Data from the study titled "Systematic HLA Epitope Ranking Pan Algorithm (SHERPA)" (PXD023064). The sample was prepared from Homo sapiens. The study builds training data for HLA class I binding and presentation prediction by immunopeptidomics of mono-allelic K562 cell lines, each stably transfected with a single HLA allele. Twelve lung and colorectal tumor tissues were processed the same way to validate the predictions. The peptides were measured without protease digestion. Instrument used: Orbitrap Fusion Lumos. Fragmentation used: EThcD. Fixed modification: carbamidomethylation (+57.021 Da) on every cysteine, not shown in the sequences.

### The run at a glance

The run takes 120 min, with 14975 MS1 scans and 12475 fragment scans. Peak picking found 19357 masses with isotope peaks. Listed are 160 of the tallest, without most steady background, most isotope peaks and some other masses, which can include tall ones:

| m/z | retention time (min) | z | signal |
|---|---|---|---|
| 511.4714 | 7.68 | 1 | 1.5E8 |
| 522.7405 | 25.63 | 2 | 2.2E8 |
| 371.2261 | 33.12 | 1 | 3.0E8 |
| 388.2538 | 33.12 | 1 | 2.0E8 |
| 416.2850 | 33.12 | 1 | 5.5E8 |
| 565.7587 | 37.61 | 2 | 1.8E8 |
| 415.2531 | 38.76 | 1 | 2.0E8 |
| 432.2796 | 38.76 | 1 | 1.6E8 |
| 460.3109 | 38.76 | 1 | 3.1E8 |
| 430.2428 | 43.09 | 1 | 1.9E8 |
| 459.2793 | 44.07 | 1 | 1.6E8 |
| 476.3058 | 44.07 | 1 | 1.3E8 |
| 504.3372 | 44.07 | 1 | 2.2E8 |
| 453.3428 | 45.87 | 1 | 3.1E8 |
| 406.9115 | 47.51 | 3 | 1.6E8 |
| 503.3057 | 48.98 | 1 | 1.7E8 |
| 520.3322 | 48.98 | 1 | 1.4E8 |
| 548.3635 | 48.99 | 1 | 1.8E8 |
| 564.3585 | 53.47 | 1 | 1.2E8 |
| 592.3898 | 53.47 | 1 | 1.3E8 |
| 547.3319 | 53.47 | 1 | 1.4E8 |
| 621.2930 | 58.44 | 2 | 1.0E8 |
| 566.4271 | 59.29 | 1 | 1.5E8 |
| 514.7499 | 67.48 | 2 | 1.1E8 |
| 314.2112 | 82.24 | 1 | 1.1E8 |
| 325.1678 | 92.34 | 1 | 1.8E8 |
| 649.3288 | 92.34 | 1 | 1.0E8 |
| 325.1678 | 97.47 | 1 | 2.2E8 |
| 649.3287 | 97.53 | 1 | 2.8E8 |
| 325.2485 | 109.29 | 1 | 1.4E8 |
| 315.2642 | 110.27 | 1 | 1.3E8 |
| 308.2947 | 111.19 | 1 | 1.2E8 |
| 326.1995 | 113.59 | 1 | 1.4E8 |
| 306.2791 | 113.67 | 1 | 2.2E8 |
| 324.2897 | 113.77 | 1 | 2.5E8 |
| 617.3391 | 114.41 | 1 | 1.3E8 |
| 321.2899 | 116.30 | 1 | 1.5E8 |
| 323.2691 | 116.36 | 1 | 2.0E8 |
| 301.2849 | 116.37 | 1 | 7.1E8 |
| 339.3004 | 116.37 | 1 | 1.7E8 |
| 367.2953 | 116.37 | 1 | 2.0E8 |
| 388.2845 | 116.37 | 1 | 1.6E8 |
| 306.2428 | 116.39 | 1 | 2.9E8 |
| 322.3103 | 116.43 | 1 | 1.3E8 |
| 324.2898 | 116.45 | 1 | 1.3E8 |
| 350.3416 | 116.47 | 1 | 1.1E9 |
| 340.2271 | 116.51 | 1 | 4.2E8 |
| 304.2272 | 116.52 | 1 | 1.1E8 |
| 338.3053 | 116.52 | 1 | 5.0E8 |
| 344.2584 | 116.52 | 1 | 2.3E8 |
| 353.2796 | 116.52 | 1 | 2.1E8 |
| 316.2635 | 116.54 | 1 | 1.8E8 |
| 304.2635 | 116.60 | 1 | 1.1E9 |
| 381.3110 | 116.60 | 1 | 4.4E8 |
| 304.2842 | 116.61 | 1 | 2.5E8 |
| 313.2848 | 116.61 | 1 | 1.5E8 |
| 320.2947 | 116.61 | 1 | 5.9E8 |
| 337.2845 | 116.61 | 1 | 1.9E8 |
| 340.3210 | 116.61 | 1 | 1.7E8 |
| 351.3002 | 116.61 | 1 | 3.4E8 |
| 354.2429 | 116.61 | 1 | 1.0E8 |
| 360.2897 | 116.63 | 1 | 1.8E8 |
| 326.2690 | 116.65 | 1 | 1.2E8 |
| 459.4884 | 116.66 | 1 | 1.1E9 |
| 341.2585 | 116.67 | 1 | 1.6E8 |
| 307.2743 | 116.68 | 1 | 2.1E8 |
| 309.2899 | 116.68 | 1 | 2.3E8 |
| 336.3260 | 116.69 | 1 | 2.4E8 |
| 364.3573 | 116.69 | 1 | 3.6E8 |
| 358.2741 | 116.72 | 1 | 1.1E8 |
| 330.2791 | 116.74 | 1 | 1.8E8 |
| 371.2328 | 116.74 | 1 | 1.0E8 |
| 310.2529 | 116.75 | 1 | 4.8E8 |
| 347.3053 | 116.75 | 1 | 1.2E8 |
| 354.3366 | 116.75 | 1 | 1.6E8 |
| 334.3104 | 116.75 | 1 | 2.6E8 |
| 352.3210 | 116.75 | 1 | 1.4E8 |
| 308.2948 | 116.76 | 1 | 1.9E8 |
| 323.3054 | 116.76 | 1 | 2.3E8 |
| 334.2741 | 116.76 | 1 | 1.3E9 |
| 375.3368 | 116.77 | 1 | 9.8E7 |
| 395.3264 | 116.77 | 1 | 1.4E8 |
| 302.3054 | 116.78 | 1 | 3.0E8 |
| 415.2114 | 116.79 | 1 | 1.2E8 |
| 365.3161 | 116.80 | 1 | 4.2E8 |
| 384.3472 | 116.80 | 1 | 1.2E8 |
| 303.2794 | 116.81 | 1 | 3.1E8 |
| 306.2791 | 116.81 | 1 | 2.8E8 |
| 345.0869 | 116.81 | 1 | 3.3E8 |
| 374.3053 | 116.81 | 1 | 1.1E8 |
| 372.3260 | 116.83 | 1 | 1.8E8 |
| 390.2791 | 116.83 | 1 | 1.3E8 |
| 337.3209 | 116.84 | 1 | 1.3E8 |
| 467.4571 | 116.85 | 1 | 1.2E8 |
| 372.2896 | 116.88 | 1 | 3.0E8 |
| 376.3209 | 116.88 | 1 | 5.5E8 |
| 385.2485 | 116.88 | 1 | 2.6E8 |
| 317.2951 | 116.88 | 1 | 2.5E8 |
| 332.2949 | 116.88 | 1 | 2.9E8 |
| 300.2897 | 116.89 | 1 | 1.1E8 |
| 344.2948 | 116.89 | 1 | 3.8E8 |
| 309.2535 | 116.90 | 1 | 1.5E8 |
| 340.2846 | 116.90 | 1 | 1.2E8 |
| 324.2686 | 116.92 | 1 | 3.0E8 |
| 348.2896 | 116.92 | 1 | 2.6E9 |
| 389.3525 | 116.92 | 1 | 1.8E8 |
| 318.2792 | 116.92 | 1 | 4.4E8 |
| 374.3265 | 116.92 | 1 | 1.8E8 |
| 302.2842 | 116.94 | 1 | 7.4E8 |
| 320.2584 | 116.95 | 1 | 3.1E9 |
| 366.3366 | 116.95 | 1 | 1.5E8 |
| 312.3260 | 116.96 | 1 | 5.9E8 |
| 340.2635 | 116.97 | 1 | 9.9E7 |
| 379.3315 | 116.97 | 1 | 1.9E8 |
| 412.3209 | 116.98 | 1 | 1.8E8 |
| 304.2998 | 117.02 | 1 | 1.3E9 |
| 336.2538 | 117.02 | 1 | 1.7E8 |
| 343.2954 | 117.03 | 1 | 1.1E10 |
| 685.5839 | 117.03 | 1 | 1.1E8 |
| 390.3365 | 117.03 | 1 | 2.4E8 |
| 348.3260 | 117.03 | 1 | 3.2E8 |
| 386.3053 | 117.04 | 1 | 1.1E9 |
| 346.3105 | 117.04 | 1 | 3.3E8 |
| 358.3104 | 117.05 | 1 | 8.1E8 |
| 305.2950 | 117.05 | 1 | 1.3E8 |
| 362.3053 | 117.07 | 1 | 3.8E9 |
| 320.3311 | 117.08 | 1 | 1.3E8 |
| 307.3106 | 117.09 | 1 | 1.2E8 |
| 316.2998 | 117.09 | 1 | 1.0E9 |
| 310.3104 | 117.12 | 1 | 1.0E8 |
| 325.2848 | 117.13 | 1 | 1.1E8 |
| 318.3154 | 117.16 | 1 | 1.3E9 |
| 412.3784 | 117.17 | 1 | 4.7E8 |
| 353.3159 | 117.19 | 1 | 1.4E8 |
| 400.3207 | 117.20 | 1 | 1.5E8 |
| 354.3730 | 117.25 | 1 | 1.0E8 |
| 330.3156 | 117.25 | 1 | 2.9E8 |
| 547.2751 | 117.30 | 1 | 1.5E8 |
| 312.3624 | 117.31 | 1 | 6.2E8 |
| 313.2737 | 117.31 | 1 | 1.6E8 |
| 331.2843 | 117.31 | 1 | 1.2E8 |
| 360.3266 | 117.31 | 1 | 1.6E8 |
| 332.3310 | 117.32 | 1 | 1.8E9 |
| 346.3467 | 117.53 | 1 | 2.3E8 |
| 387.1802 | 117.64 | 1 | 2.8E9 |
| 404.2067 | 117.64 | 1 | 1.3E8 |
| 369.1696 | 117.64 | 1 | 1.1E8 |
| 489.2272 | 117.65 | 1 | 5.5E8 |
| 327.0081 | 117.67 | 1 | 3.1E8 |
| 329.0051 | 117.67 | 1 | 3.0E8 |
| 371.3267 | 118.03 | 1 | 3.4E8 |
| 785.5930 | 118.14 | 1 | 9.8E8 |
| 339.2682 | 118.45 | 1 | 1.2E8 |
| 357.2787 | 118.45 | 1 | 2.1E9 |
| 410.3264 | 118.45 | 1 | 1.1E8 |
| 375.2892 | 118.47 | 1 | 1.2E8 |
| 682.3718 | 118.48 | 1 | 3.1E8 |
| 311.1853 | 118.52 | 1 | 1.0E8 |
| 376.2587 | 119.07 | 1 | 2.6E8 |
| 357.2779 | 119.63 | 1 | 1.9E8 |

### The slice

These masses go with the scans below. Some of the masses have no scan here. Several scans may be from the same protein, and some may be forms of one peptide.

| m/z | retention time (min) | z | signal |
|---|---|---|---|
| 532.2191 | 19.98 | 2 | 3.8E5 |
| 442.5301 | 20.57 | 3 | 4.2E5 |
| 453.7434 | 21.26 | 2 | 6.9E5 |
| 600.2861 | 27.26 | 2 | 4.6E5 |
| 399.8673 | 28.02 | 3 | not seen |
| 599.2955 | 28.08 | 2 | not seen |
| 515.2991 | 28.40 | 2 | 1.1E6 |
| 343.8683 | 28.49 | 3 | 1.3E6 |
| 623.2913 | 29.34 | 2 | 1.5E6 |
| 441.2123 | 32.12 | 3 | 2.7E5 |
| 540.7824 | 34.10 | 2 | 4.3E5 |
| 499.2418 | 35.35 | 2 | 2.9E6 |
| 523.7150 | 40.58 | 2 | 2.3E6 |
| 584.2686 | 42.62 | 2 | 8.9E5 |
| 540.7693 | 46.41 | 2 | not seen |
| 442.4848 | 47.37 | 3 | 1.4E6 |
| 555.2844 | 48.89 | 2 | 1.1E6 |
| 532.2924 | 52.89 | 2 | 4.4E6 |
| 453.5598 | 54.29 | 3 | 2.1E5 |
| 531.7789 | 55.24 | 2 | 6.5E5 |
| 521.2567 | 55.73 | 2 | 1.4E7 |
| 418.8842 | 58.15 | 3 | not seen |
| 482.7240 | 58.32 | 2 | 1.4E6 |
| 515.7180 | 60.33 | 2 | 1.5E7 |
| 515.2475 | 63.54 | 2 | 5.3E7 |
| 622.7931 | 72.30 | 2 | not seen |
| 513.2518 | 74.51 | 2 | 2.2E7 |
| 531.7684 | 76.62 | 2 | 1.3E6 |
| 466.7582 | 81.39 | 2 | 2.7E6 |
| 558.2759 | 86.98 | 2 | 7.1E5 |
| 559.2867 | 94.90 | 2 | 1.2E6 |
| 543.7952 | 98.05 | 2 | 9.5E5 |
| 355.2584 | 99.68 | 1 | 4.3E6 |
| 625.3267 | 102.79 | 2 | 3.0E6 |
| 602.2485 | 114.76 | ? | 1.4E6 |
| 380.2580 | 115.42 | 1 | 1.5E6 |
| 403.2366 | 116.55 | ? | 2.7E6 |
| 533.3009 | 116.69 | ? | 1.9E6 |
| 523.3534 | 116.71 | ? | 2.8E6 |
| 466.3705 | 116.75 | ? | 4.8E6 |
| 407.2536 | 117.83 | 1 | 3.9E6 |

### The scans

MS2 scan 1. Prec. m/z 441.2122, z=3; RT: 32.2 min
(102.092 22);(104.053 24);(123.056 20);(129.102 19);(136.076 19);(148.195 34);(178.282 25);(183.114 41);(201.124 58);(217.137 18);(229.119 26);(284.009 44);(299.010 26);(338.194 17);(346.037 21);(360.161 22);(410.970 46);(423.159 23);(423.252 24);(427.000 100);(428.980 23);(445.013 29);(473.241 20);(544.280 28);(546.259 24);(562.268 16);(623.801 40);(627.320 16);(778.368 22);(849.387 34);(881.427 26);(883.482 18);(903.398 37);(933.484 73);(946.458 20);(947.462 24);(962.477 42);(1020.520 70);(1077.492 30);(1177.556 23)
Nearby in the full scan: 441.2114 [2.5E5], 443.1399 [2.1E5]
Peak annotations: y4 562.27 | y7 +ATD 849.39 | y8 +L 962.48 | z4 546.26 | z8 946.46 | z9 +M 1077.49 | b2 +EV 229.12 | b3 +M 360.16 | b4 +L 473.24 | b5 +A 544.28 | c8 933.48 | c9 +S 1020.52 | z8+1 947.46 | b6-18 627.32 | a2 201.12 | imm(M) 104.05 | imm(Y) 136.08
Call: EVMLATDRSHY (0.99)
Source protein: Protein-L-isoaspartate(D-aspartate) O-methyltransferase (PCMT1, P22061)

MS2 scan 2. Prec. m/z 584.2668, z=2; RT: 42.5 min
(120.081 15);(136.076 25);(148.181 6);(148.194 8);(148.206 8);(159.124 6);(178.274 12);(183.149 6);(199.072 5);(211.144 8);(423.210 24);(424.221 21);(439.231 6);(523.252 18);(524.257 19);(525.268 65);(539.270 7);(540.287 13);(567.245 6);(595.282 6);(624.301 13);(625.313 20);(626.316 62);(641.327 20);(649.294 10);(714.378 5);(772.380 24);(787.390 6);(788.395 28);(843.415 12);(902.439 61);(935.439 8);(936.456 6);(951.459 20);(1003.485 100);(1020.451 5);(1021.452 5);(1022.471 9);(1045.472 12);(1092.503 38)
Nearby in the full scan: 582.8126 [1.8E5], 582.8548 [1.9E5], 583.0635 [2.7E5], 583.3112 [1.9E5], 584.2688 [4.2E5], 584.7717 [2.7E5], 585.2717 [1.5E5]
Peak annotations: y3 +RTY 439.23 | y5 +TT 641.33 | y6 +F 788.40 | y7 +Y 951.46 | z3 +RTY 423.21 | z4 +T 524.26 | z5 +T 625.31 | z6 +F 772.38 | z7 +Y 935.44 | z8 +S 1022.47 | c7 902.44 | c8 +T 1003.49 | y4-17 523.25 | y5-17 624.30 | z3+1 424.22 | z4+1 525.27 | z5+1 626.32 | b2-18 199.07 | imm(F) 120.08 | imm(Y) 136.08
Call: ESYFTTRTY (0.99)
Source protein: Emerin (EMD, P50402)

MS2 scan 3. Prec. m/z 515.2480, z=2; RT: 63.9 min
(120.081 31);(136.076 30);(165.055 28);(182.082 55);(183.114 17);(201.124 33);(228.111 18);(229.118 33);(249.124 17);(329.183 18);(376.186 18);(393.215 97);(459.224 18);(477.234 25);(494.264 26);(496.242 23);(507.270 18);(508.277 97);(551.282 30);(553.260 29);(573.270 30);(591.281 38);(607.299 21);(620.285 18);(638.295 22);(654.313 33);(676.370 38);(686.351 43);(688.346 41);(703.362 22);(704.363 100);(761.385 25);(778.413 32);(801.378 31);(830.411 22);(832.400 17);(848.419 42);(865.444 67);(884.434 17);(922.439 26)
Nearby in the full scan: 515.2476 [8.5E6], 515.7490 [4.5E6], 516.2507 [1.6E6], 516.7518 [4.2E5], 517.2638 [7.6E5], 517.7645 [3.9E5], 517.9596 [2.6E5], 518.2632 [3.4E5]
Peak annotations: y1 +Y 182.08 | y5 496.24 | y6 +G 553.26 | y7 +T 654.31 | y8 +F 801.38 | z7 638.30 | z9 +VF 884.43 | b2 +EV 229.12 | b3 +F 376.19 | b4 +T 477.23 | b6 +GG 591.28 | b7 +I 704.36 | b8 +G 761.39 | b9 +S 848.42 | c3 +EVF 393.22 | c4 +T 494.26 | c5 +G 551.28 | c8 +GIG 778.41 | c9 +S 865.44 | b4-18 459.22 | b6-18 573.27 | b7-18 686.35 | b9-18 830.41 | c6-1 607.30 | a2 201.12 | a7 676.37 | internal FT 249.12 | internal TGGI 329.18 | imm(F) 120.08 | imm(Y) 136.08
Call: EVFTGGIGSY (0.99)
Source protein: Terminal nucleotidyltransferase 4B (TENT4B, Q8NDF8)

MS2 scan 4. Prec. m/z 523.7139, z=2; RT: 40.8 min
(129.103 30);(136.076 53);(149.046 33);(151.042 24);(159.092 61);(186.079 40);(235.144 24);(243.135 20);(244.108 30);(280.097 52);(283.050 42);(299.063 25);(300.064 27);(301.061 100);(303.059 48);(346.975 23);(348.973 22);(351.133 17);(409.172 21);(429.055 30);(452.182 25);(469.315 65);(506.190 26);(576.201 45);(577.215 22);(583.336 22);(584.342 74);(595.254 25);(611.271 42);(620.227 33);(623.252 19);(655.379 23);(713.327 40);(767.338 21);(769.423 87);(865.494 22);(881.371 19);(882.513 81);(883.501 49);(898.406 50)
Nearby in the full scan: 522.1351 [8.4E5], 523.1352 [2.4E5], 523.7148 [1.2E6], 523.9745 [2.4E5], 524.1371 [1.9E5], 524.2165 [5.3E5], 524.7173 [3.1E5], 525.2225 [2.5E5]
Peak annotations: y2 +NM[+15.9949] 280.10 | y3 +A 351.13 | y4 +T 452.18 | b4 409.17 | b5 +W 595.25 | b7 +TA 767.34 | c6 713.33 | c8 +AN 898.41 | z5+1 623.25 | c5-1 611.27 | imm(Y) 136.08 | imm(W) 159.09
Call: STYGWTANM[+15.9949] (0.99)
Source protein: Putative heat shock protein HSP 90-alpha A4 (HSP90AA4P, Q58FG1) (or a close relative)

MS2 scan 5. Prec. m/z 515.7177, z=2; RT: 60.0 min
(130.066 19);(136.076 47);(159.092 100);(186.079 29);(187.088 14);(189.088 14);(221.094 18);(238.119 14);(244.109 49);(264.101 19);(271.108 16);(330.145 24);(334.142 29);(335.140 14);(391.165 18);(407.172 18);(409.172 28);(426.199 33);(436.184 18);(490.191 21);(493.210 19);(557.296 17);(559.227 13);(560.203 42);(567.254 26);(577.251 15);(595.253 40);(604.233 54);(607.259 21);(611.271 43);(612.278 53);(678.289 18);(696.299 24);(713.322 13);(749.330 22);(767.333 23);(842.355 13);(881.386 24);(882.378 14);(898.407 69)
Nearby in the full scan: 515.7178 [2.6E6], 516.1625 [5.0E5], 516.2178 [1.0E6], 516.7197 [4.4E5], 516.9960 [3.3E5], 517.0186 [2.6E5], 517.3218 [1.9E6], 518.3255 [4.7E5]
Against scan 4, the neutral mass is about 15.99 Da lighter. The peaks in common include that scan's b4, b5, b7, c6 and c8. Moved by the same mass: scan 4's y2 to 264.10, y3 to 335.14, y4 to 436.18.
Peak annotations: y2 +NM 264.10 | y3 +A 335.14 | y4 +T 436.18 | y7 +YGW 842.36 | b2 +ST 189.09 | b4 +YG 409.17 | b5 +W 595.25 | b6 +T 696.30 | b7 +A 767.33 | b8 +N 881.39 | c4 426.20 | c5 +W 612.28 | c6 +T 713.32 | c8 +AN 898.41 | z5+1 607.26 | b3-18 334.14 | b4-18 391.17 | b6-18 678.29 | b7-18 749.33 | c5-1 611.27 | a5 567.25 | internal YG 221.09 | internal GW 244.11 | internal YGW 407.17 | imm(Y) 136.08 | imm(W) 159.09
Call: STYGWTANM (0.99)
Source protein: Putative heat shock protein HSP 90-alpha A4 (HSP90AA4P, Q58FG1) (or a close relative)

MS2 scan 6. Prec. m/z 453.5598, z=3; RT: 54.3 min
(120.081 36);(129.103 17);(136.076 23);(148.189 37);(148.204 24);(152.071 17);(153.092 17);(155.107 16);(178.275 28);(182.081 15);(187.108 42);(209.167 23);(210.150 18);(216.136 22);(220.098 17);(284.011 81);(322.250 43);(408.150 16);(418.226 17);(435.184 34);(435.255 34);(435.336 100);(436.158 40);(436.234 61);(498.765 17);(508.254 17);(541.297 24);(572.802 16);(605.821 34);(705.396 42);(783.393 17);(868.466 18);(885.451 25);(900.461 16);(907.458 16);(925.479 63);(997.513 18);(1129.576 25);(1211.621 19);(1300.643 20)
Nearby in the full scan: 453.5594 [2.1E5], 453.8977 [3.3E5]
Peak annotations: y4 508.25 | y7 +TKY 900.46 | y8 +P 997.51 | y9^2 +F 572.80 | z6 783.39 | c6 705.40 | c7 +Y 868.47 | c8 +G 925.48 | c9^2 +R 541.30 | c10^2 +E 605.82 | z7+1 885.45 | z9+1 1129.58 | a2 187.11 | imm(F) 120.08 | imm(Y) 136.08
Call: DVFPTKYGREF (0.90)
Source protein: MOB kinase activator 2 (MOB2, Q70IA6)

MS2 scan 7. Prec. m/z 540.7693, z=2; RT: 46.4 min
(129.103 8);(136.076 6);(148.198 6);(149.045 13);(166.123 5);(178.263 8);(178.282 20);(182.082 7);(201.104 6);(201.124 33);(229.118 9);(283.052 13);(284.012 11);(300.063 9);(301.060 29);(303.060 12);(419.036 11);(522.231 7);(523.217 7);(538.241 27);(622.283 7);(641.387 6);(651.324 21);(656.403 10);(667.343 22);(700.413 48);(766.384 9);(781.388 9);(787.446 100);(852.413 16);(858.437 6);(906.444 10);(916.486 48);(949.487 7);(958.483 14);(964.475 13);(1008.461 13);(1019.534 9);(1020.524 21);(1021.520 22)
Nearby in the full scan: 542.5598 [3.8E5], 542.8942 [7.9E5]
Peak annotations: y1 +Y 182.08 | y5 667.34 | y6 +N 781.39 | z4 538.24 | z5 +I 651.32 | z8 +LAN 949.49 | b2 +DL 229.12 | c6 700.41 | c7 +S 787.45 | c8 +E 916.49 | a2 201.12 | imm(Y) 136.08
Call: DLANIRSEY (0.99)
Source protein: N-lysine methyltransferase SETD6 (SETD6, Q8TBK2)

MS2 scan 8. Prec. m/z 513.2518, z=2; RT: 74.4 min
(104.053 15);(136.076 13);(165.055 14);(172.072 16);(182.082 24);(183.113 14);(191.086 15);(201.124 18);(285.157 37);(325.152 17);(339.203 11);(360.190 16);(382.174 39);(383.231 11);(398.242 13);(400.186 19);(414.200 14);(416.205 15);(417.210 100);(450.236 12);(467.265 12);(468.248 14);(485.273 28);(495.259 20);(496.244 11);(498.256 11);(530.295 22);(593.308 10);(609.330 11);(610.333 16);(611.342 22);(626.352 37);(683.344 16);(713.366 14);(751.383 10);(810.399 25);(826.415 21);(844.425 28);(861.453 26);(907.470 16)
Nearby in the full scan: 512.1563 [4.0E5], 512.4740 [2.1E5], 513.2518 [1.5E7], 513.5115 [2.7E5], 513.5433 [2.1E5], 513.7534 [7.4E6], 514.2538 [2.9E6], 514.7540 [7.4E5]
Peak annotations: y1 +Y 182.08 | y6 683.34 | b4 400.19 | b6 +LI 626.35 | b8 +SM 844.43 | c3 +EVN 360.19 | c4 +G 417.21 | c5 +L 530.30 | c8 +ISM 861.45 | b3-18 325.15 | b4-18 382.17 | b5-18 495.26 | b5-17 496.24 | b6-17 609.33 | b8-18 826.42 | c4-1 416.21 | a2 201.12 | internal NG 172.07 | internal NGL 285.16 | internal NGLI 398.24 | imm(M) 104.05 | imm(Y) 136.08
Call: EVNGLISMY (0.99)
Source protein: 116 kDa U5 small nuclear ribonucleoprotein component (EFTUD2, Q15029)

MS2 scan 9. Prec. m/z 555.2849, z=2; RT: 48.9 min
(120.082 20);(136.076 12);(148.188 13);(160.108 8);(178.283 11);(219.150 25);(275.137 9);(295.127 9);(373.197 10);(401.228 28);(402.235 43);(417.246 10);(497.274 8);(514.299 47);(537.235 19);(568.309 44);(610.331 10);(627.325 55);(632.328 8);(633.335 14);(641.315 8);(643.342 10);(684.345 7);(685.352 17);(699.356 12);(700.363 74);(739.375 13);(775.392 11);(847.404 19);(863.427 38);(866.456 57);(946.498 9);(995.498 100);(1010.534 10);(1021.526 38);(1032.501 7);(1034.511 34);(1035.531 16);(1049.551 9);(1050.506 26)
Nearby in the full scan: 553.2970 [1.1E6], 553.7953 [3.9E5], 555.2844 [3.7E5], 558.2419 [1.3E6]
Peak annotations: y3 +REL 417.25 | y4 +P 514.30 | y5 +E 643.34 | y6 +G 700.36 | y7 +Y 863.43 | z3 +REL 401.23 | z5 +EP 627.33 | z6 +G 684.35 | z7 +Y 847.40 | c7 866.46 | c8 +E 995.50 | y4-17 497.27 | z3+1 402.24 | z6+1 685.35 | a2 219.15 | imm(F) 120.08 | imm(Y) 136.08
Call: FVYGEPREL (0.99)
Source protein: Melanoma-associated antigen C2 (MAGEC2, Q9UBF1)

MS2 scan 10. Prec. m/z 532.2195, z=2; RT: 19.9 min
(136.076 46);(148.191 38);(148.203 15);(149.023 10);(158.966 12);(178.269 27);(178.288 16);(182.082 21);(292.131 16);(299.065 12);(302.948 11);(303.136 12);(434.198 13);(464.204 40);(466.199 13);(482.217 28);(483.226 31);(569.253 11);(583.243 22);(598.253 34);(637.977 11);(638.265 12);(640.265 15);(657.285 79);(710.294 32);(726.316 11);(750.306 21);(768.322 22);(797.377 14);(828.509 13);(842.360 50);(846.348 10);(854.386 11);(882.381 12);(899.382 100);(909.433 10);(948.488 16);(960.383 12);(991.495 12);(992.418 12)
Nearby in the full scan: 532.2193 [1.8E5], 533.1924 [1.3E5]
Peak annotations: y1 +Y 182.08 | y6 598.25 | y7 +Q 726.32 | z7 710.29 | z9 +SY 960.38 | b4 466.20 | b6 +SS 640.27 | b7 +Q 768.32 | b9 +GG 882.38 | c4 483.23 | c6 +SS 657.29 | c8 +QG 842.36 | c9 +G 899.38 | z6+1 583.24 | b7-18 750.31 | c4-1 482.22 | c5-1 569.25 | internal YQ 292.13 | imm(Y) 136.08
Call: SSYQSSQGGY (0.99)
Source protein: Interleukin enhancer-binding factor 3 (ILF3, Q12906)

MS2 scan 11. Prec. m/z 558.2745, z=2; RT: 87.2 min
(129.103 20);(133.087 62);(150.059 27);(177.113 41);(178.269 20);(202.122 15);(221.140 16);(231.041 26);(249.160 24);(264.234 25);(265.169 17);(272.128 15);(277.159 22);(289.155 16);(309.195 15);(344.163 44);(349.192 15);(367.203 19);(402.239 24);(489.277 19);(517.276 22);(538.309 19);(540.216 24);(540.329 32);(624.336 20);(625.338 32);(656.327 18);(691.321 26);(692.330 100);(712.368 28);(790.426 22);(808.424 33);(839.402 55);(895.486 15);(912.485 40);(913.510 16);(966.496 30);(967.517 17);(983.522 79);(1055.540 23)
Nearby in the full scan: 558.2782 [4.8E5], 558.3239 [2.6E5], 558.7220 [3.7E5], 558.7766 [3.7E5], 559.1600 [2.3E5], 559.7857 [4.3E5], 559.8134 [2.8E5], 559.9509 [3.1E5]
Peak annotations: y1 +M 150.06 | y7 692.33 | y8 +F 839.40 | b2 +YI 277.16 | b7 808.42 | b9 +SA 966.50 | c4 538.31 | c5 +S 625.34 | c6 +S 712.37 | c8 +IS 912.49 | c9 +A 983.52 | a2 249.16
Call: YIFPSSISAM (0.99)
Source protein: ER membrane protein complex subunit 1 (EMC1, Q8N766)

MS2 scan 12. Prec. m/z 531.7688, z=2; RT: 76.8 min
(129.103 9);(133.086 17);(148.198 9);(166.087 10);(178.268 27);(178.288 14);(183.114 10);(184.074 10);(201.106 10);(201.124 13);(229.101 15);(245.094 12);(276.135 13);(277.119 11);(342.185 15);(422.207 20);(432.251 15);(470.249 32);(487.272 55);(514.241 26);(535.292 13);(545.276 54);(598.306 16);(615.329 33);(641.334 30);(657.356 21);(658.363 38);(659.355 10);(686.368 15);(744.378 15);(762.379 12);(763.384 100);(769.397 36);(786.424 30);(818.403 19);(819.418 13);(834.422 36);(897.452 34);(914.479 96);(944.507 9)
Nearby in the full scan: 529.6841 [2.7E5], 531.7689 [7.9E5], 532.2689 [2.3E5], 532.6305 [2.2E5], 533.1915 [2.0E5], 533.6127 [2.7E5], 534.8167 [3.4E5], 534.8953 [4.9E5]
Peak annotations: y1 +F 166.09 | y3 +QQ 422.21 | y4 +L 535.29 | y6 +PM 763.38 | y7 +A 834.42 | z7 818.40 | b6 641.33 | b7 +Q 769.40 | b8 +Q 897.45 | c5 545.28 | c6 +L 658.36 | c7 +Q 786.42 | c8 +Q 914.48 | y2-18 276.14 | y2-17 277.12 | c6-1 657.36 | a2 201.12 | internal PM-28 201.11 | internal PM 229.10 | internal PML 342.19 | internal PMLQ 470.25 | internal PMLQQ 598.31
Call: EVAPMLQQF (0.99)
Source protein: Transportin-1 (TNPO1, Q92973) (or a close relative)

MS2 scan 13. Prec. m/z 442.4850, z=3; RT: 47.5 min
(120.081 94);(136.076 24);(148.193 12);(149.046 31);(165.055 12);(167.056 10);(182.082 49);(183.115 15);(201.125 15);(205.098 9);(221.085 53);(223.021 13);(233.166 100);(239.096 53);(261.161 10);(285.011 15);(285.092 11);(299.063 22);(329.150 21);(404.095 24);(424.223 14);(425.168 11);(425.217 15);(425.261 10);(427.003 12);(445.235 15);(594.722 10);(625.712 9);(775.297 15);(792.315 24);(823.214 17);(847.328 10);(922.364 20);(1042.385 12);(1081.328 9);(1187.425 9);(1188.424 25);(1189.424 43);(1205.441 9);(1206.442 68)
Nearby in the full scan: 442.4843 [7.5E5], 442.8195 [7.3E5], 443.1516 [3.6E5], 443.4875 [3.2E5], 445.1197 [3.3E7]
Peak annotations: no ion series assigned
Call: no peptide assigned

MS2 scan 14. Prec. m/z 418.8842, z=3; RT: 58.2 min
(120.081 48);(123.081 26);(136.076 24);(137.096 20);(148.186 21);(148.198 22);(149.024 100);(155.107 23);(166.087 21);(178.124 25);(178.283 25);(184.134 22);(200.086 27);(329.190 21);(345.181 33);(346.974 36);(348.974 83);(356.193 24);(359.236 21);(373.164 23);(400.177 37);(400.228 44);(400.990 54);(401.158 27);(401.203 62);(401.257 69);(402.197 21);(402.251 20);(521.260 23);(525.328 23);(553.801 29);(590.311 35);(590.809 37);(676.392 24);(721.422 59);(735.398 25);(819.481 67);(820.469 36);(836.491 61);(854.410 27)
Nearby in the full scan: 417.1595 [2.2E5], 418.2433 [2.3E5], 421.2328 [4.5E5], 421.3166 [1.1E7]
Peak annotations: y1 +F 166.09 | z4 521.26 | z6 +WF 854.41 | c3 +EVR 402.25 | c5 +WF 735.40 | c8^2 +RSQ 553.80 | imm(F) 120.08
Call: EVRWFRSQF (0.60)
Source protein: Butyrophilin subfamily 2 member A1 (BTN2A1, Q7KYR7) (or a close relative), if the peptide is right

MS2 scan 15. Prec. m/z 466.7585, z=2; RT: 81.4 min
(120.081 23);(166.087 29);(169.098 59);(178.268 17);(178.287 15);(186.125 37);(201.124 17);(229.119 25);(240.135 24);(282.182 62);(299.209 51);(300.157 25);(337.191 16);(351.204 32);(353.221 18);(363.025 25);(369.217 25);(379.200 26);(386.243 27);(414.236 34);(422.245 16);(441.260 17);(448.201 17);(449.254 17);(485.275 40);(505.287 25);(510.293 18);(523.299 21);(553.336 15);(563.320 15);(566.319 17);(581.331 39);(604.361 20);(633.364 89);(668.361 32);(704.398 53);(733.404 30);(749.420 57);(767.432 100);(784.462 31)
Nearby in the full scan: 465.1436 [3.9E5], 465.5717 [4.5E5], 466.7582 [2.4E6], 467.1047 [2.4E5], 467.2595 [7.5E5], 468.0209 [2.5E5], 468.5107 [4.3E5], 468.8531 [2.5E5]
Peak annotations: y1 +F 166.09 | y6 633.36 | y7 +A 704.40 | z4 449.25 | b2 +EV 229.12 | b3 +A 300.16 | b6 +PAL 581.33 | b7 +S 668.36 | b8 +V 767.43 | c4 414.24 | c5 +A 485.28 | c8 +LSV 784.46 | b4-18 379.20 | b6-18 563.32 | b8-18 749.42 | a2 201.12 | a6 553.34 | internal AP 169.10 | internal APA 240.14 | internal PAL 282.18 | internal APAL 353.22 | internal PALS 369.22 | imm(F) 120.08
Call: EVAPALSVF (0.99)
Source protein: Striatin (STRN, O43815)

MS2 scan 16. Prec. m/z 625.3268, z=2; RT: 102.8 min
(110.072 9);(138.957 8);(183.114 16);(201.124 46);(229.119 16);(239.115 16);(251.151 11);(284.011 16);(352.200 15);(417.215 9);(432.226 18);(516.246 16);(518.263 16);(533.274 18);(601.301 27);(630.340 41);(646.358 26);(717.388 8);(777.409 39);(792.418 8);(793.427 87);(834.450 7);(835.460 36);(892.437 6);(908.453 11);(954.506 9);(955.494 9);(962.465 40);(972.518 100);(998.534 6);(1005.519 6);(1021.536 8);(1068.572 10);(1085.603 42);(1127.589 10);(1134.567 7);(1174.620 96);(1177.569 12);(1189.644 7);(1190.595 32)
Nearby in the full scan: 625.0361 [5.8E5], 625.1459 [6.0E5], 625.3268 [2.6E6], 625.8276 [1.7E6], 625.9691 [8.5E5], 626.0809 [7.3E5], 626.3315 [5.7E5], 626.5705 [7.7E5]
Peak annotations: y3 +HLY 432.23 | y4 +T 533.27 | y5 +I 646.36 | y6 +F 793.43 | y7 +D 908.45 | y8 +L 1021.54 | z5 630.34 | z6 +F 777.41 | z7 +D 892.44 | z8 +L 1005.52 | b2 +EV 229.12 | b6 717.39 | b8 +TH 955.49 | b9 +L 1068.57 | c7 835.46 | c8 +H 972.52 | c9 +L 1085.60 | z3+1 417.22 | z4+1 518.26 | c7-1 834.45 | a2 201.12 | internal TH 239.12 | internal HL 251.15 | internal ITH 352.20 | imm(H) 110.07
Call: EVLDFITHLY (0.99)
Source protein: Bifunctional coenzyme A synthase (COASY, Q13057)

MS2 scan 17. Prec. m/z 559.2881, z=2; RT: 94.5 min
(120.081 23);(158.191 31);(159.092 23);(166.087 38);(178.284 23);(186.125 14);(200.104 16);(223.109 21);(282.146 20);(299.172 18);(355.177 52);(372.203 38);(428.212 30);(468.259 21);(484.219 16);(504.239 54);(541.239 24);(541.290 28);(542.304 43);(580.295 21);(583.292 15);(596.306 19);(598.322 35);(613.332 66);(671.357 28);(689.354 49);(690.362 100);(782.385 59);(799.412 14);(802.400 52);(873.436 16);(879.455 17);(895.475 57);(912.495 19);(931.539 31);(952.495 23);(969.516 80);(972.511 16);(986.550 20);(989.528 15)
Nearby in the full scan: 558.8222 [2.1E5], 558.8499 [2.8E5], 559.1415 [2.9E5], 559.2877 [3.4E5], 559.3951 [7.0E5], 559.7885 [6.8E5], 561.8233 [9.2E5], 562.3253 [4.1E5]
Peak annotations: y1 +F 166.09 | y2 +G 223.11 | y6 690.36 | z7 802.40 | z8 +A 873.44 | z9 +V 972.51 | b4 428.21 | b6 +PA 596.31 | b7 +W 782.39 | b8 +L 895.48 | b9 +G 952.50 | c6 613.33 | c7 +W 799.41 | c8 +L 912.50 | c9 +G 969.52 | b3-18 282.15 | c5-1 541.29 | internal AQ 200.10 | internal VAQ 299.17 | internal PAW 355.18 | internal PAWL 468.26 | imm(F) 120.08 | imm(W) 159.09
Call: EVAQPAWLGF (0.99)
Source protein: Hephaestin (HEPH, Q9BQS7)

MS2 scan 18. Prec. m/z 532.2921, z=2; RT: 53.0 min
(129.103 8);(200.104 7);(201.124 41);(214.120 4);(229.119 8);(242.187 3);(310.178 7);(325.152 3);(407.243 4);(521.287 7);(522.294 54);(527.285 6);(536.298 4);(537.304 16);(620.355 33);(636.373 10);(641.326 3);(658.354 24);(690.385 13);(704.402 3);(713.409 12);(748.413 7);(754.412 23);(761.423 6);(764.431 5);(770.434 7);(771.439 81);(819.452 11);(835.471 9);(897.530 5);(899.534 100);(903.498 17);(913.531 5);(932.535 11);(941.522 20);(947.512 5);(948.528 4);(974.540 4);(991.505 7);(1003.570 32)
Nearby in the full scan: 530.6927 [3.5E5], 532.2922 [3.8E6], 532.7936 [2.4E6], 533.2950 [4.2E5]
Peak annotations: y2 +KY 310.18 | y4 +NL 537.30 | y5 +V 636.37 | y6 +Q 764.43 | y7 +A 835.47 | z3 +LKY 407.24 | z4 +N 521.29 | z5 +V 620.36 | z6 +Q 748.41 | z7 +A 819.45 | z8 +I 932.54 | b2 +DI 229.12 | b5 +AQV 527.29 | b6 +N 641.33 | b7 +L 754.41 | c6 658.35 | c7 +L 771.44 | c8 +K 899.53 | z4+1 522.29 | c7-1 770.43 | a2 201.12 | internal AQ 200.10 | internal VN 214.12 | internal LK 242.19
Call: DIAQVNLKY (0.99)
Source protein: Poly [ADP-ribose] polymerase 1 (PARP1, P09874)

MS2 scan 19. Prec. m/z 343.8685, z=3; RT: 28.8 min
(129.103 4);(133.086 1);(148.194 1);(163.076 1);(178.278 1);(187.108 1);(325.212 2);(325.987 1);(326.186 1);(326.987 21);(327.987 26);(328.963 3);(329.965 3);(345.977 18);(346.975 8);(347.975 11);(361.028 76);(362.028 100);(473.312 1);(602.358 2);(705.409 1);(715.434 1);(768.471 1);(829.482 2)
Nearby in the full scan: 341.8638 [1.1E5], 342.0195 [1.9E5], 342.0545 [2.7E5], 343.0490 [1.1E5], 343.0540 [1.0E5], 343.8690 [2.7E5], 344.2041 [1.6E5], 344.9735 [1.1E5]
Peak annotations: c4 473.31 | c5 +E 602.36 | c6 +I 715.43 | c7 +N 829.48 | a2 187.11
Call: DVIKEINKA (0.90)
Source protein: SKA complex subunit 1 (SKA1, Q96BD8)

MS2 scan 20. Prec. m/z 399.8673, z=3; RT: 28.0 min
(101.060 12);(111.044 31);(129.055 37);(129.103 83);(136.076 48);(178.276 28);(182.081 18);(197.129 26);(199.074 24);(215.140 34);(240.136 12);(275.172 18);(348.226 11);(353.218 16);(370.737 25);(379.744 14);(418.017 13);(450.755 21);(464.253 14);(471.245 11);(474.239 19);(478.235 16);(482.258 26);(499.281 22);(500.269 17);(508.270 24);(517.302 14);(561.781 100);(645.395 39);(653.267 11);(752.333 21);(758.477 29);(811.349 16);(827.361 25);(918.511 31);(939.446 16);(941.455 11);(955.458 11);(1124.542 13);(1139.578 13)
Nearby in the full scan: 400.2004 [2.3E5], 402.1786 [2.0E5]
Peak annotations: y1 +Y 182.08 | y6 827.36 | y7 +K 955.46 | y7^2 478.24 | z6 811.35 | z7 +K 939.45 | b4 500.27 | c4 517.30 | c5 +K 645.40 | c6 +I 758.48 | c6^2 379.74 | c7 +C 918.51 | b3-18 353.22 | b4-18 482.26 | a2 215.14 | imm(Y) 136.08
Call: EIKEKICDY (0.90)
Source protein: Double-stranded RNA-specific adenosine deaminase (ADAR, P55265)

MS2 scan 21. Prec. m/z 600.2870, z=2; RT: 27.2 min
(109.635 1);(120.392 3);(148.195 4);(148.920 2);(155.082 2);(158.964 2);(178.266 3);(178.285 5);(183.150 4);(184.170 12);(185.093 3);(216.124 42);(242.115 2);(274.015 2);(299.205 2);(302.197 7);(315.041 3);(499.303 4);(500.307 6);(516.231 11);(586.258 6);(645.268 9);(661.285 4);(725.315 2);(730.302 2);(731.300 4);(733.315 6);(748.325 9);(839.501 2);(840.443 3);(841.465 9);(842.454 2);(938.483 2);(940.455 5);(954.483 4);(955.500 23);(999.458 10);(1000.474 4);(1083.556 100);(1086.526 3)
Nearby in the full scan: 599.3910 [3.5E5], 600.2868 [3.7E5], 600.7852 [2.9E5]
Peak annotations: y5 661.29 | y6 +S 748.33 | y10 1086.53 | z4 516.23 | z5 +E 645.27 | z9 999.46 | b2 +[+42.0106]-AA 185.09 | b3 +G 242.12 | b9 938.48 | c8 841.47 | c9 +N 955.50 | c10 +Q 1083.56 | y6-18 730.30 | y6-17 731.30 | y8-18 940.46 | z6+1 733.32 | z9+1 1000.47 | c8-1 840.44 | internal GP 155.08
Call: [+42.0106]-AAGPISERNQD (0.99)
Source protein: Splicing factor 3B subunit 4 (SF3B4, Q15427)

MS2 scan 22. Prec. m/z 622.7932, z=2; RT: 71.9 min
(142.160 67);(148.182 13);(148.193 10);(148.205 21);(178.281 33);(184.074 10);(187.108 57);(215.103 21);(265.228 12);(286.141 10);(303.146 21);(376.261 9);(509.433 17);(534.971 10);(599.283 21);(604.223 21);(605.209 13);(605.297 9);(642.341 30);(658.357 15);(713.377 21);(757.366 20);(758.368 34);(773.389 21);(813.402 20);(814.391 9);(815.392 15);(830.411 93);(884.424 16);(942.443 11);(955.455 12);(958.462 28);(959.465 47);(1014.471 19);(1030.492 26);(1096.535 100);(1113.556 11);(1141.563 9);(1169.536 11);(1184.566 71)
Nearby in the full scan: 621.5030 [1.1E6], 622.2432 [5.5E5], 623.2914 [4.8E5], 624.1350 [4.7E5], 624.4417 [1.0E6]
Peak annotations: y2 +HF 303.15 | y5 +LIE 658.36 | y6 +D 773.39 | y7 +G 830.41 | y8 +E 959.47 | y9 +A 1030.49 | z5 642.34 | z6 +D 757.37 | z7 +G 814.39 | z9 +AE 1014.47 | b2 +DV 215.10 | b3 +A 286.14 | b8 813.40 | b9 +E 942.44 | c10 1096.54 | c9-1 958.46 | a2 187.11
Call: DVAEGDLIEHF (0.99)
Source protein: Heterogeneous nuclear ribonucleoprotein A0 (HNRNPA0, Q13151)

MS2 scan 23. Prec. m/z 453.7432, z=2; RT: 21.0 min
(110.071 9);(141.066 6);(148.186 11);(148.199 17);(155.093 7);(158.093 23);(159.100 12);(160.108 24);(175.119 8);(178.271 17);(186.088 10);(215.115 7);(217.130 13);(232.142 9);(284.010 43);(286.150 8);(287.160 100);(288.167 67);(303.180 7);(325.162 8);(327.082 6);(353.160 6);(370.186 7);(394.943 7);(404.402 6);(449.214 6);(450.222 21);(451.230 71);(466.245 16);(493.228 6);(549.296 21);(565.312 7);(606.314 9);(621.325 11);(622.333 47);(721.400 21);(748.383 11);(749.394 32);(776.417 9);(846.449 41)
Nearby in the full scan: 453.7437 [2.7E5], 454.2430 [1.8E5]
Peak annotations: y1 +R 175.12 | y2 +G 232.14 | y3 +A 303.18 | y4 +Y 466.25 | y5 +V 565.31 | y6 +G 622.33 | y7 +V 721.40 | z1 +R 159.10 | z3 +AG 287.16 | z4 +Y 450.22 | z5 +V 549.30 | z6 +G 606.31 | z8 +AV 776.42 | b2 +NA 186.09 | c8 749.39 | y2-17 215.12 | y3-17 286.15 | y4-17 449.21 | z2+1 217.13 | z3+1 288.17 | z4+1 451.23 | c8-1 748.38 | a2 158.09
Call: NAVGVYAGR (0.99)
Source protein: Melanoma-associated antigen C2 (MAGEC2, Q9UBF1)

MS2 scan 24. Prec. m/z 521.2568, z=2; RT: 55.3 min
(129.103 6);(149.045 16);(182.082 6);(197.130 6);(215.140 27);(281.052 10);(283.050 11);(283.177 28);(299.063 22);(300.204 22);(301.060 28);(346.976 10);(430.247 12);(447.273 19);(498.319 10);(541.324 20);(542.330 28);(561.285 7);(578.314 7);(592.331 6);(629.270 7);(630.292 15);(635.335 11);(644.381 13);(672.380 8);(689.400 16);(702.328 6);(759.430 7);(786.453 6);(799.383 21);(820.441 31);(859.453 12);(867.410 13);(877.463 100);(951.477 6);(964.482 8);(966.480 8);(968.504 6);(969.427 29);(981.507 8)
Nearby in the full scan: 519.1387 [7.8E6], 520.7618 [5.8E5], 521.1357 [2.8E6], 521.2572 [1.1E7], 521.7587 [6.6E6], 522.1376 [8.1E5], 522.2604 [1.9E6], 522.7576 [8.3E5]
Peak annotations: y1 +Y 182.08 | y6 702.33 | y7 +P 799.38 | b6 672.38 | c5 542.33 | c6 +F 689.40 | c7 +M 820.44 | c8 +G 877.46 | c5-1 541.32 | a2 215.14 | a6 644.38 | internal PGK 283.18 | internal PGKF 430.25 | internal PGKFM 561.29
Call: EIPGKFMGY (0.99)
Source protein: 1-phosphatidylinositol 3-phosphate 5-kinase (PIKFYVE, Q9Y2I7)

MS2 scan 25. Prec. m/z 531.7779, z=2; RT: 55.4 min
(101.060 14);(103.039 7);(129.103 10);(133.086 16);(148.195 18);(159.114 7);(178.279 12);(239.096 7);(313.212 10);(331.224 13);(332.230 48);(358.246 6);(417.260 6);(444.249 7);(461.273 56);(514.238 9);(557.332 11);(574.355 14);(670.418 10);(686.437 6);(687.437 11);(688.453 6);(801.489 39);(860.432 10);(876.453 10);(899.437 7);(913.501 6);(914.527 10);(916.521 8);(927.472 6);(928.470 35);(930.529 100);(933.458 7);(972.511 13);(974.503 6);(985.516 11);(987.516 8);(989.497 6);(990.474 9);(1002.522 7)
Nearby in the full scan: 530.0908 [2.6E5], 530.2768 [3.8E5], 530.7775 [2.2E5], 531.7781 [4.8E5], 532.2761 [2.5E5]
Peak annotations: y7 876.45 | z7 860.43 | b4 444.25 | b5 +I 557.33 | b6 +I 670.42 | b8 +NE 913.50 | c3 +SVK 332.23 | c4 +E 461.27 | c5 +I 574.36 | c6 +I 687.44 | c7 +N 801.49 | c8 +E 930.53 | c3-1 331.22 | c6-1 686.44 | a2 159.11
Call: SVKEIINEM (0.99)
Source protein: TRPM8 channel-associated factor 2 (TCAF2, A6NFQ2)

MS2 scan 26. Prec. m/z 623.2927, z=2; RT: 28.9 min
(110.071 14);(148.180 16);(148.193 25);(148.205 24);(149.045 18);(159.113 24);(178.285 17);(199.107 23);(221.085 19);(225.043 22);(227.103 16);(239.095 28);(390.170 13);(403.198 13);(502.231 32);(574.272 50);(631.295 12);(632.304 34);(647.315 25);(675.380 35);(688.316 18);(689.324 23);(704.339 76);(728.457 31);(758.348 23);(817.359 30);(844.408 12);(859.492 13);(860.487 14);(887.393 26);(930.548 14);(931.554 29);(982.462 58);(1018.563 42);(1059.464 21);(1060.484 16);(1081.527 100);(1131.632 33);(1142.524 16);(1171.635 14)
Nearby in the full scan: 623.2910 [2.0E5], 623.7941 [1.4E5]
Peak annotations: y6 647.32 | y7 +G 704.34 | y10 +PEE 1059.46 | z5 574.27 | z6 +G 631.30 | z7 +G 688.32 | z8 +E 817.36 | z11 +VPE 1142.52 | c10 982.46 | c11 +V 1081.53 | z3+1 403.20 | z6+1 632.30 | z7+1 689.32 | a2 159.11 | internal PE-28 199.11 | internal PE 227.10 | imm(H) 110.07
Call: SVPEEGGATHVY (0.99)
Source protein: A-kinase-interacting protein 1 (AKIP1, Q9NQ31)

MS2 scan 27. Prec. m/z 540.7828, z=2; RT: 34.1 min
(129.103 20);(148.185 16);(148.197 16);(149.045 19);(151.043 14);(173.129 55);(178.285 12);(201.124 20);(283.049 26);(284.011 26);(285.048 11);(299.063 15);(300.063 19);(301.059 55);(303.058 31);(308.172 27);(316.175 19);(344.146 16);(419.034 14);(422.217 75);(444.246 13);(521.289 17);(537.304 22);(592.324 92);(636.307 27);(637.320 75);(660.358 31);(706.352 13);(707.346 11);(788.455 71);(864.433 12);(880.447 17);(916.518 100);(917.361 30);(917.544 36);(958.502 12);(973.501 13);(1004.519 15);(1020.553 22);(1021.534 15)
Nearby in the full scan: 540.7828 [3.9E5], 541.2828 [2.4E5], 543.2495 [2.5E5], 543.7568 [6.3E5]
Peak annotations: y4 537.30 | y7 +VED 880.45 | z3 +KQY 422.22 | z4 +V 521.29 | z5 +D 636.31 | z7 +VE 864.43 | b2 +TV 201.12 | c6 660.36 | c7 +K 788.46 | c8 +Q 916.52 | z5+1 637.32 | a2 173.13 | internal VED 344.15
Call: TVVEDVKQY (0.99)
Source protein: RNA-binding protein Musashi homolog 2 (MSI2, Q96DH6)

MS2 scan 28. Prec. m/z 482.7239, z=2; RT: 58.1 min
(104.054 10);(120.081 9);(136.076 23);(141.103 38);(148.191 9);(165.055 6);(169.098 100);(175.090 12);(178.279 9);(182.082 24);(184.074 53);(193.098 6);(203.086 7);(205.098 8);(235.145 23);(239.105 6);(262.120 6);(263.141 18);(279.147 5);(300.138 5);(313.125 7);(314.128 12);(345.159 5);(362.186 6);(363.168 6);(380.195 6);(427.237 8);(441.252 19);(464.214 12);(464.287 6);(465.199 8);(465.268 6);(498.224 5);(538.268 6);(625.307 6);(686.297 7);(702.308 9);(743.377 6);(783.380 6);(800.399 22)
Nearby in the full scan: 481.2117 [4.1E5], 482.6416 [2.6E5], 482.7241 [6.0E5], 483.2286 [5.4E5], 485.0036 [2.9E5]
Peak annotations: y1 +Y 182.08 | y2 +G 239.11 | y5 +GTT 498.22 | y7 +FG 702.31 | z7 686.30 | b2 +YV 263.14 | b6 625.31 | b8 +TG 783.38 | c3 +YVF 427.24 | c7 743.38 | c8 +G 800.40 | a2 235.15 | internal FGG 262.12 | internal FGGT 363.17 | imm(F) 120.08 | imm(Y) 136.08
Call: YVFGGTTGY (0.99)
Source protein: Kelch domain-containing protein 10 (KLHDC10, Q6PID8)

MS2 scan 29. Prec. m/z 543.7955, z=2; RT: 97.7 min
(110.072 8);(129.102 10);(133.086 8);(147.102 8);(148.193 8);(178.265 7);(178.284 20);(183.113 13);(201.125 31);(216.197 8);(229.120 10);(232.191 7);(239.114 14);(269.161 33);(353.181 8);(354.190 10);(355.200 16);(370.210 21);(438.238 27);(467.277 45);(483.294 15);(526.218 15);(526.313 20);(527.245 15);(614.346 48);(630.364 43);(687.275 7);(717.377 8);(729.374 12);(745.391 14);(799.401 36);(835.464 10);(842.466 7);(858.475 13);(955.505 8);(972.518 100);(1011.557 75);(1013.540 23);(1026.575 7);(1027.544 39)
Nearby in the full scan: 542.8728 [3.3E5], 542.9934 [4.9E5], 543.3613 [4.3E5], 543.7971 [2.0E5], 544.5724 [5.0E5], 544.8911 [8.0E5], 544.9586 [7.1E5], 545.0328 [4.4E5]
Relative to scan 16, this peptide measures about 163.06 Da lighter. Shared peaks include scan 16's b2, b6, c7 and c8. Shifted by that mass: that scan's y3 to 269.16 (y2 here), y4 to 370.21 (y3 here), y5 to 483.29 (y4 here), y6 to 630.36 (y5 here), y7 to 745.39 (y6 here).
Peak annotations: y2 +HL 269.16 | y3 +T 370.21 | y4 +I 483.29 | y5 +F 630.36 | y6 +D 745.39 | y7 +L 858.48 | z3 +THL 354.19 | z4 +I 467.28 | z5 +F 614.35 | z6 +D 729.37 | z7 +L 842.47 | b2 +EV 229.12 | b6 717.38 | c7 835.46 | c8 +H 972.52 | z3+1 355.20 | a2 201.13 | internal TH 239.11 | imm(H) 110.07
Call: EVLDFITHL (0.99)
Source protein: Bifunctional coenzyme A synthase (COASY, Q13057)

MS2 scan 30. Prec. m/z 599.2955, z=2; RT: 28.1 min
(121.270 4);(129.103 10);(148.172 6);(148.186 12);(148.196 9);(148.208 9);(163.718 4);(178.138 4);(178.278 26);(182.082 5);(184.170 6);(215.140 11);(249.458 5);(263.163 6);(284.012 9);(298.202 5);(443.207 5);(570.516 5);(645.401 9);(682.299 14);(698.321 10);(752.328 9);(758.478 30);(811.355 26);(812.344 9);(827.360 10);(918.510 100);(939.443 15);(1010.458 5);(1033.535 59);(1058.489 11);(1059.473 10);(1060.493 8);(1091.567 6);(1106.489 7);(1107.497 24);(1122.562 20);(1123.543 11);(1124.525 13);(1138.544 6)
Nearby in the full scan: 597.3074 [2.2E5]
Same neutral mass as scan 20, in a different charge state and at about the same time. The peaks in common include that scan's c5, c6, c7, y1, y6, z6 and z7.
Peak annotations: y1 +Y 182.08 | y5 698.32 | y6 +E 827.36 | z5 682.30 | z6 +E 811.36 | z7 +K 939.44 | c5 645.40 | c6 +I 758.48 | c7 +C 918.51 | c8 +D 1033.54 | a2 215.14
Call: EIKEKICDY (0.99)
Source protein: Double-stranded RNA-specific adenosine deaminase (ADAR, P55265)

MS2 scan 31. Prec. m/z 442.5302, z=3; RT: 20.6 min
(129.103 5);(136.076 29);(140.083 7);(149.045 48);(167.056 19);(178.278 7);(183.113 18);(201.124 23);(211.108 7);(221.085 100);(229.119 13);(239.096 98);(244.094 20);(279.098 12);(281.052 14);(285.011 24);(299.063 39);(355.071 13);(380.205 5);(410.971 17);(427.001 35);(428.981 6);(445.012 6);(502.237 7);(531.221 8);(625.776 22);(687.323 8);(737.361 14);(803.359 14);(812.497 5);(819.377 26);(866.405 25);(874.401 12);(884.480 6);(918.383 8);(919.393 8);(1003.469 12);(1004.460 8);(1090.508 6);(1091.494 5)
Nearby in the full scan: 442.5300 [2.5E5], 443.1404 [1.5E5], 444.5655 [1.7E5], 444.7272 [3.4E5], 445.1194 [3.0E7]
Peak annotations: y7 819.38 | z7 803.36 | z8 +D 918.38 | b2 +EV 229.12 | c6 737.36 | c7 +E 866.41 | c8 +H 1003.47 | c8^2 502.24 | c9 +S 1090.51 | z8+1 919.39 | b2-18 211.11 | a2 201.12 | imm(Y) 136.08
Call: EVYDGREHSAY (0.99)
Source protein: Melanoma-associated antigen 1 (MAGEA1, P43355)

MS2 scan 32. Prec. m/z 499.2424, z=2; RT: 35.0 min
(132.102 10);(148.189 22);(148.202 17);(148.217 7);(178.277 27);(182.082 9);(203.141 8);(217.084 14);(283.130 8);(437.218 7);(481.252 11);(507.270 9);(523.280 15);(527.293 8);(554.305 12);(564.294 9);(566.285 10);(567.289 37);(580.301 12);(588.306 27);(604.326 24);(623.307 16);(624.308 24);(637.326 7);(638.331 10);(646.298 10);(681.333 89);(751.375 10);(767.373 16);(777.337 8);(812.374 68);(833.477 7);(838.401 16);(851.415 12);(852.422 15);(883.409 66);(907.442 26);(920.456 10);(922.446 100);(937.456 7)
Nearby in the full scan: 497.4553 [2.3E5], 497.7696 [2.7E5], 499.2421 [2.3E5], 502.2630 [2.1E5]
Peak annotations: y1 +I 132.10 | y2 +A 203.14 | y6 604.33 | z6 588.31 | z7 +Y 751.38 | z8 +T 852.42 | c4 567.29 | c5 +G 624.31 | c6 +G 681.33 | c7 +M 812.37 | c8 +A 883.41 | y8-17 851.42 | b6-18 646.30 | b7-18 777.34 | c4-1 566.29 | c5-1 623.31
Call: ETYRGGMAI (0.99)
Source protein: Bifunctional coenzyme A synthase (COASY, Q13057)

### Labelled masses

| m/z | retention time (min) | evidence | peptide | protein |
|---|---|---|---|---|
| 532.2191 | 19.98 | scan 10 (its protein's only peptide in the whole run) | SSYQSSQGGY | ILF3 (rests on one peptide) |
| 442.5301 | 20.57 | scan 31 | EVYDGREHSAY | MAGEA1 |
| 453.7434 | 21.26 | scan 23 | NAVGVYAGR | MAGEC2 |
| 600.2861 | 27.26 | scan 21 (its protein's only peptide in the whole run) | [+42.0106]-AAGPISERNQD | SF3B4 (rests on one peptide) |
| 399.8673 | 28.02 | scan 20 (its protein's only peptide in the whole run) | EIKEKICDY | ADAR (rests on one peptide) |
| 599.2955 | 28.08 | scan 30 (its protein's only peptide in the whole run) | EIKEKICDY | ADAR (rests on one peptide) |
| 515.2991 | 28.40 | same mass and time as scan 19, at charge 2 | DVIKEINKA | SKA1 |
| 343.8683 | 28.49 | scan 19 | DVIKEINKA | SKA1 |
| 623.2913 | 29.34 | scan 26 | SVPEEGGATHVY | AKIP1 |
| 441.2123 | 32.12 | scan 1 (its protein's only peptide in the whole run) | EVMLATDRSHY | PCMT1 (rests on one peptide) |
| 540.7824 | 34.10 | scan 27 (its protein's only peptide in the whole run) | TVVEDVKQY | MSI2 (rests on one peptide) |
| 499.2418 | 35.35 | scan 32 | ETYRGGMAI | COASY |
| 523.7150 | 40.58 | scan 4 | STYGWTANM[+15.9949] | HSP90AA4P (or a close relative) |
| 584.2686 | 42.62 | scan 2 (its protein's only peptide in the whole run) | ESYFTTRTY | EMD (rests on one peptide) |
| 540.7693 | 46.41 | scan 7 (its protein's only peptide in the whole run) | DLANIRSEY | SETD6 (rests on one peptide) |
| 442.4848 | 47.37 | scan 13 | unassigned | - |
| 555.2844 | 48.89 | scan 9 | FVYGEPREL | MAGEC2 |
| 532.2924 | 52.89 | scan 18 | DIAQVNLKY | PARP1 |
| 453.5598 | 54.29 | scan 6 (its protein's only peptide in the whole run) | DVFPTKYGREF | MOB2 (rests on one peptide) |
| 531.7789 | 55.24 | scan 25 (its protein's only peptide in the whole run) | SVKEIINEM | TCAF2 (rests on one peptide) |
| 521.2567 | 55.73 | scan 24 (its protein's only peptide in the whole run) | EIPGKFMGY | PIKFYVE (rests on one peptide) |
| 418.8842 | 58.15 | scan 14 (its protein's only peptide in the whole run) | EVRWFRSQF (uncertain) | BTN2A1 (or a close relative), if the peptide is right (rests on one peptide) |
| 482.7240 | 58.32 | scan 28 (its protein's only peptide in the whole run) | YVFGGTTGY | KLHDC10 (rests on one peptide) |
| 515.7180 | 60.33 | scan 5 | STYGWTANM | HSP90AA4P (or a close relative) |
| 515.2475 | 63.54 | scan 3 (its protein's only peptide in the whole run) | EVFTGGIGSY | TENT4B (rests on one peptide) |
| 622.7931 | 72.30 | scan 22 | DVAEGDLIEHF | HNRNPA0 |
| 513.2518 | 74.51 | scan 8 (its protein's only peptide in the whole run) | EVNGLISMY | EFTUD2 (rests on one peptide) |
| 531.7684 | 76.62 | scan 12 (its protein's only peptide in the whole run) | EVAPMLQQF | TNPO1 (or a close relative) (rests on one peptide) |
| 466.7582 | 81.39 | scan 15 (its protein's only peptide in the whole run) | EVAPALSVF | STRN (rests on one peptide) |
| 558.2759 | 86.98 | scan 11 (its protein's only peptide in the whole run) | YIFPSSISAM | EMC1 (rests on one peptide) |
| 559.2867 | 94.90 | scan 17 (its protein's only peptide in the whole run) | EVAQPAWLGF | HEPH (rests on one peptide) |
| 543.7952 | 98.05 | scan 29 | EVLDFITHL | COASY |
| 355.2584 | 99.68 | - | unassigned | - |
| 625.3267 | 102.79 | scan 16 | EVLDFITHLY | COASY |
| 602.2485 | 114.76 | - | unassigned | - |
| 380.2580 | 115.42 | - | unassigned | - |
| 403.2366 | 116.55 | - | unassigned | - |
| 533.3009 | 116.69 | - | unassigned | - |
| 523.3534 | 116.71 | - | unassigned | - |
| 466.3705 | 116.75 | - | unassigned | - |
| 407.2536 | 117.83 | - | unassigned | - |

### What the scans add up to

- Scans 9 and 23: 2 peptides of Melanoma-associated antigen C2 (MAGEC2, Q9UBF1). These scans cover residues 254-262 and 265-273 of its 373 residues.
- Scans 16, 29 and 32: 3 peptides of Bifunctional coenzyme A synthase (COASY, Q13057). These scans cover residues 63-72 and 290-298 of its 564 residues.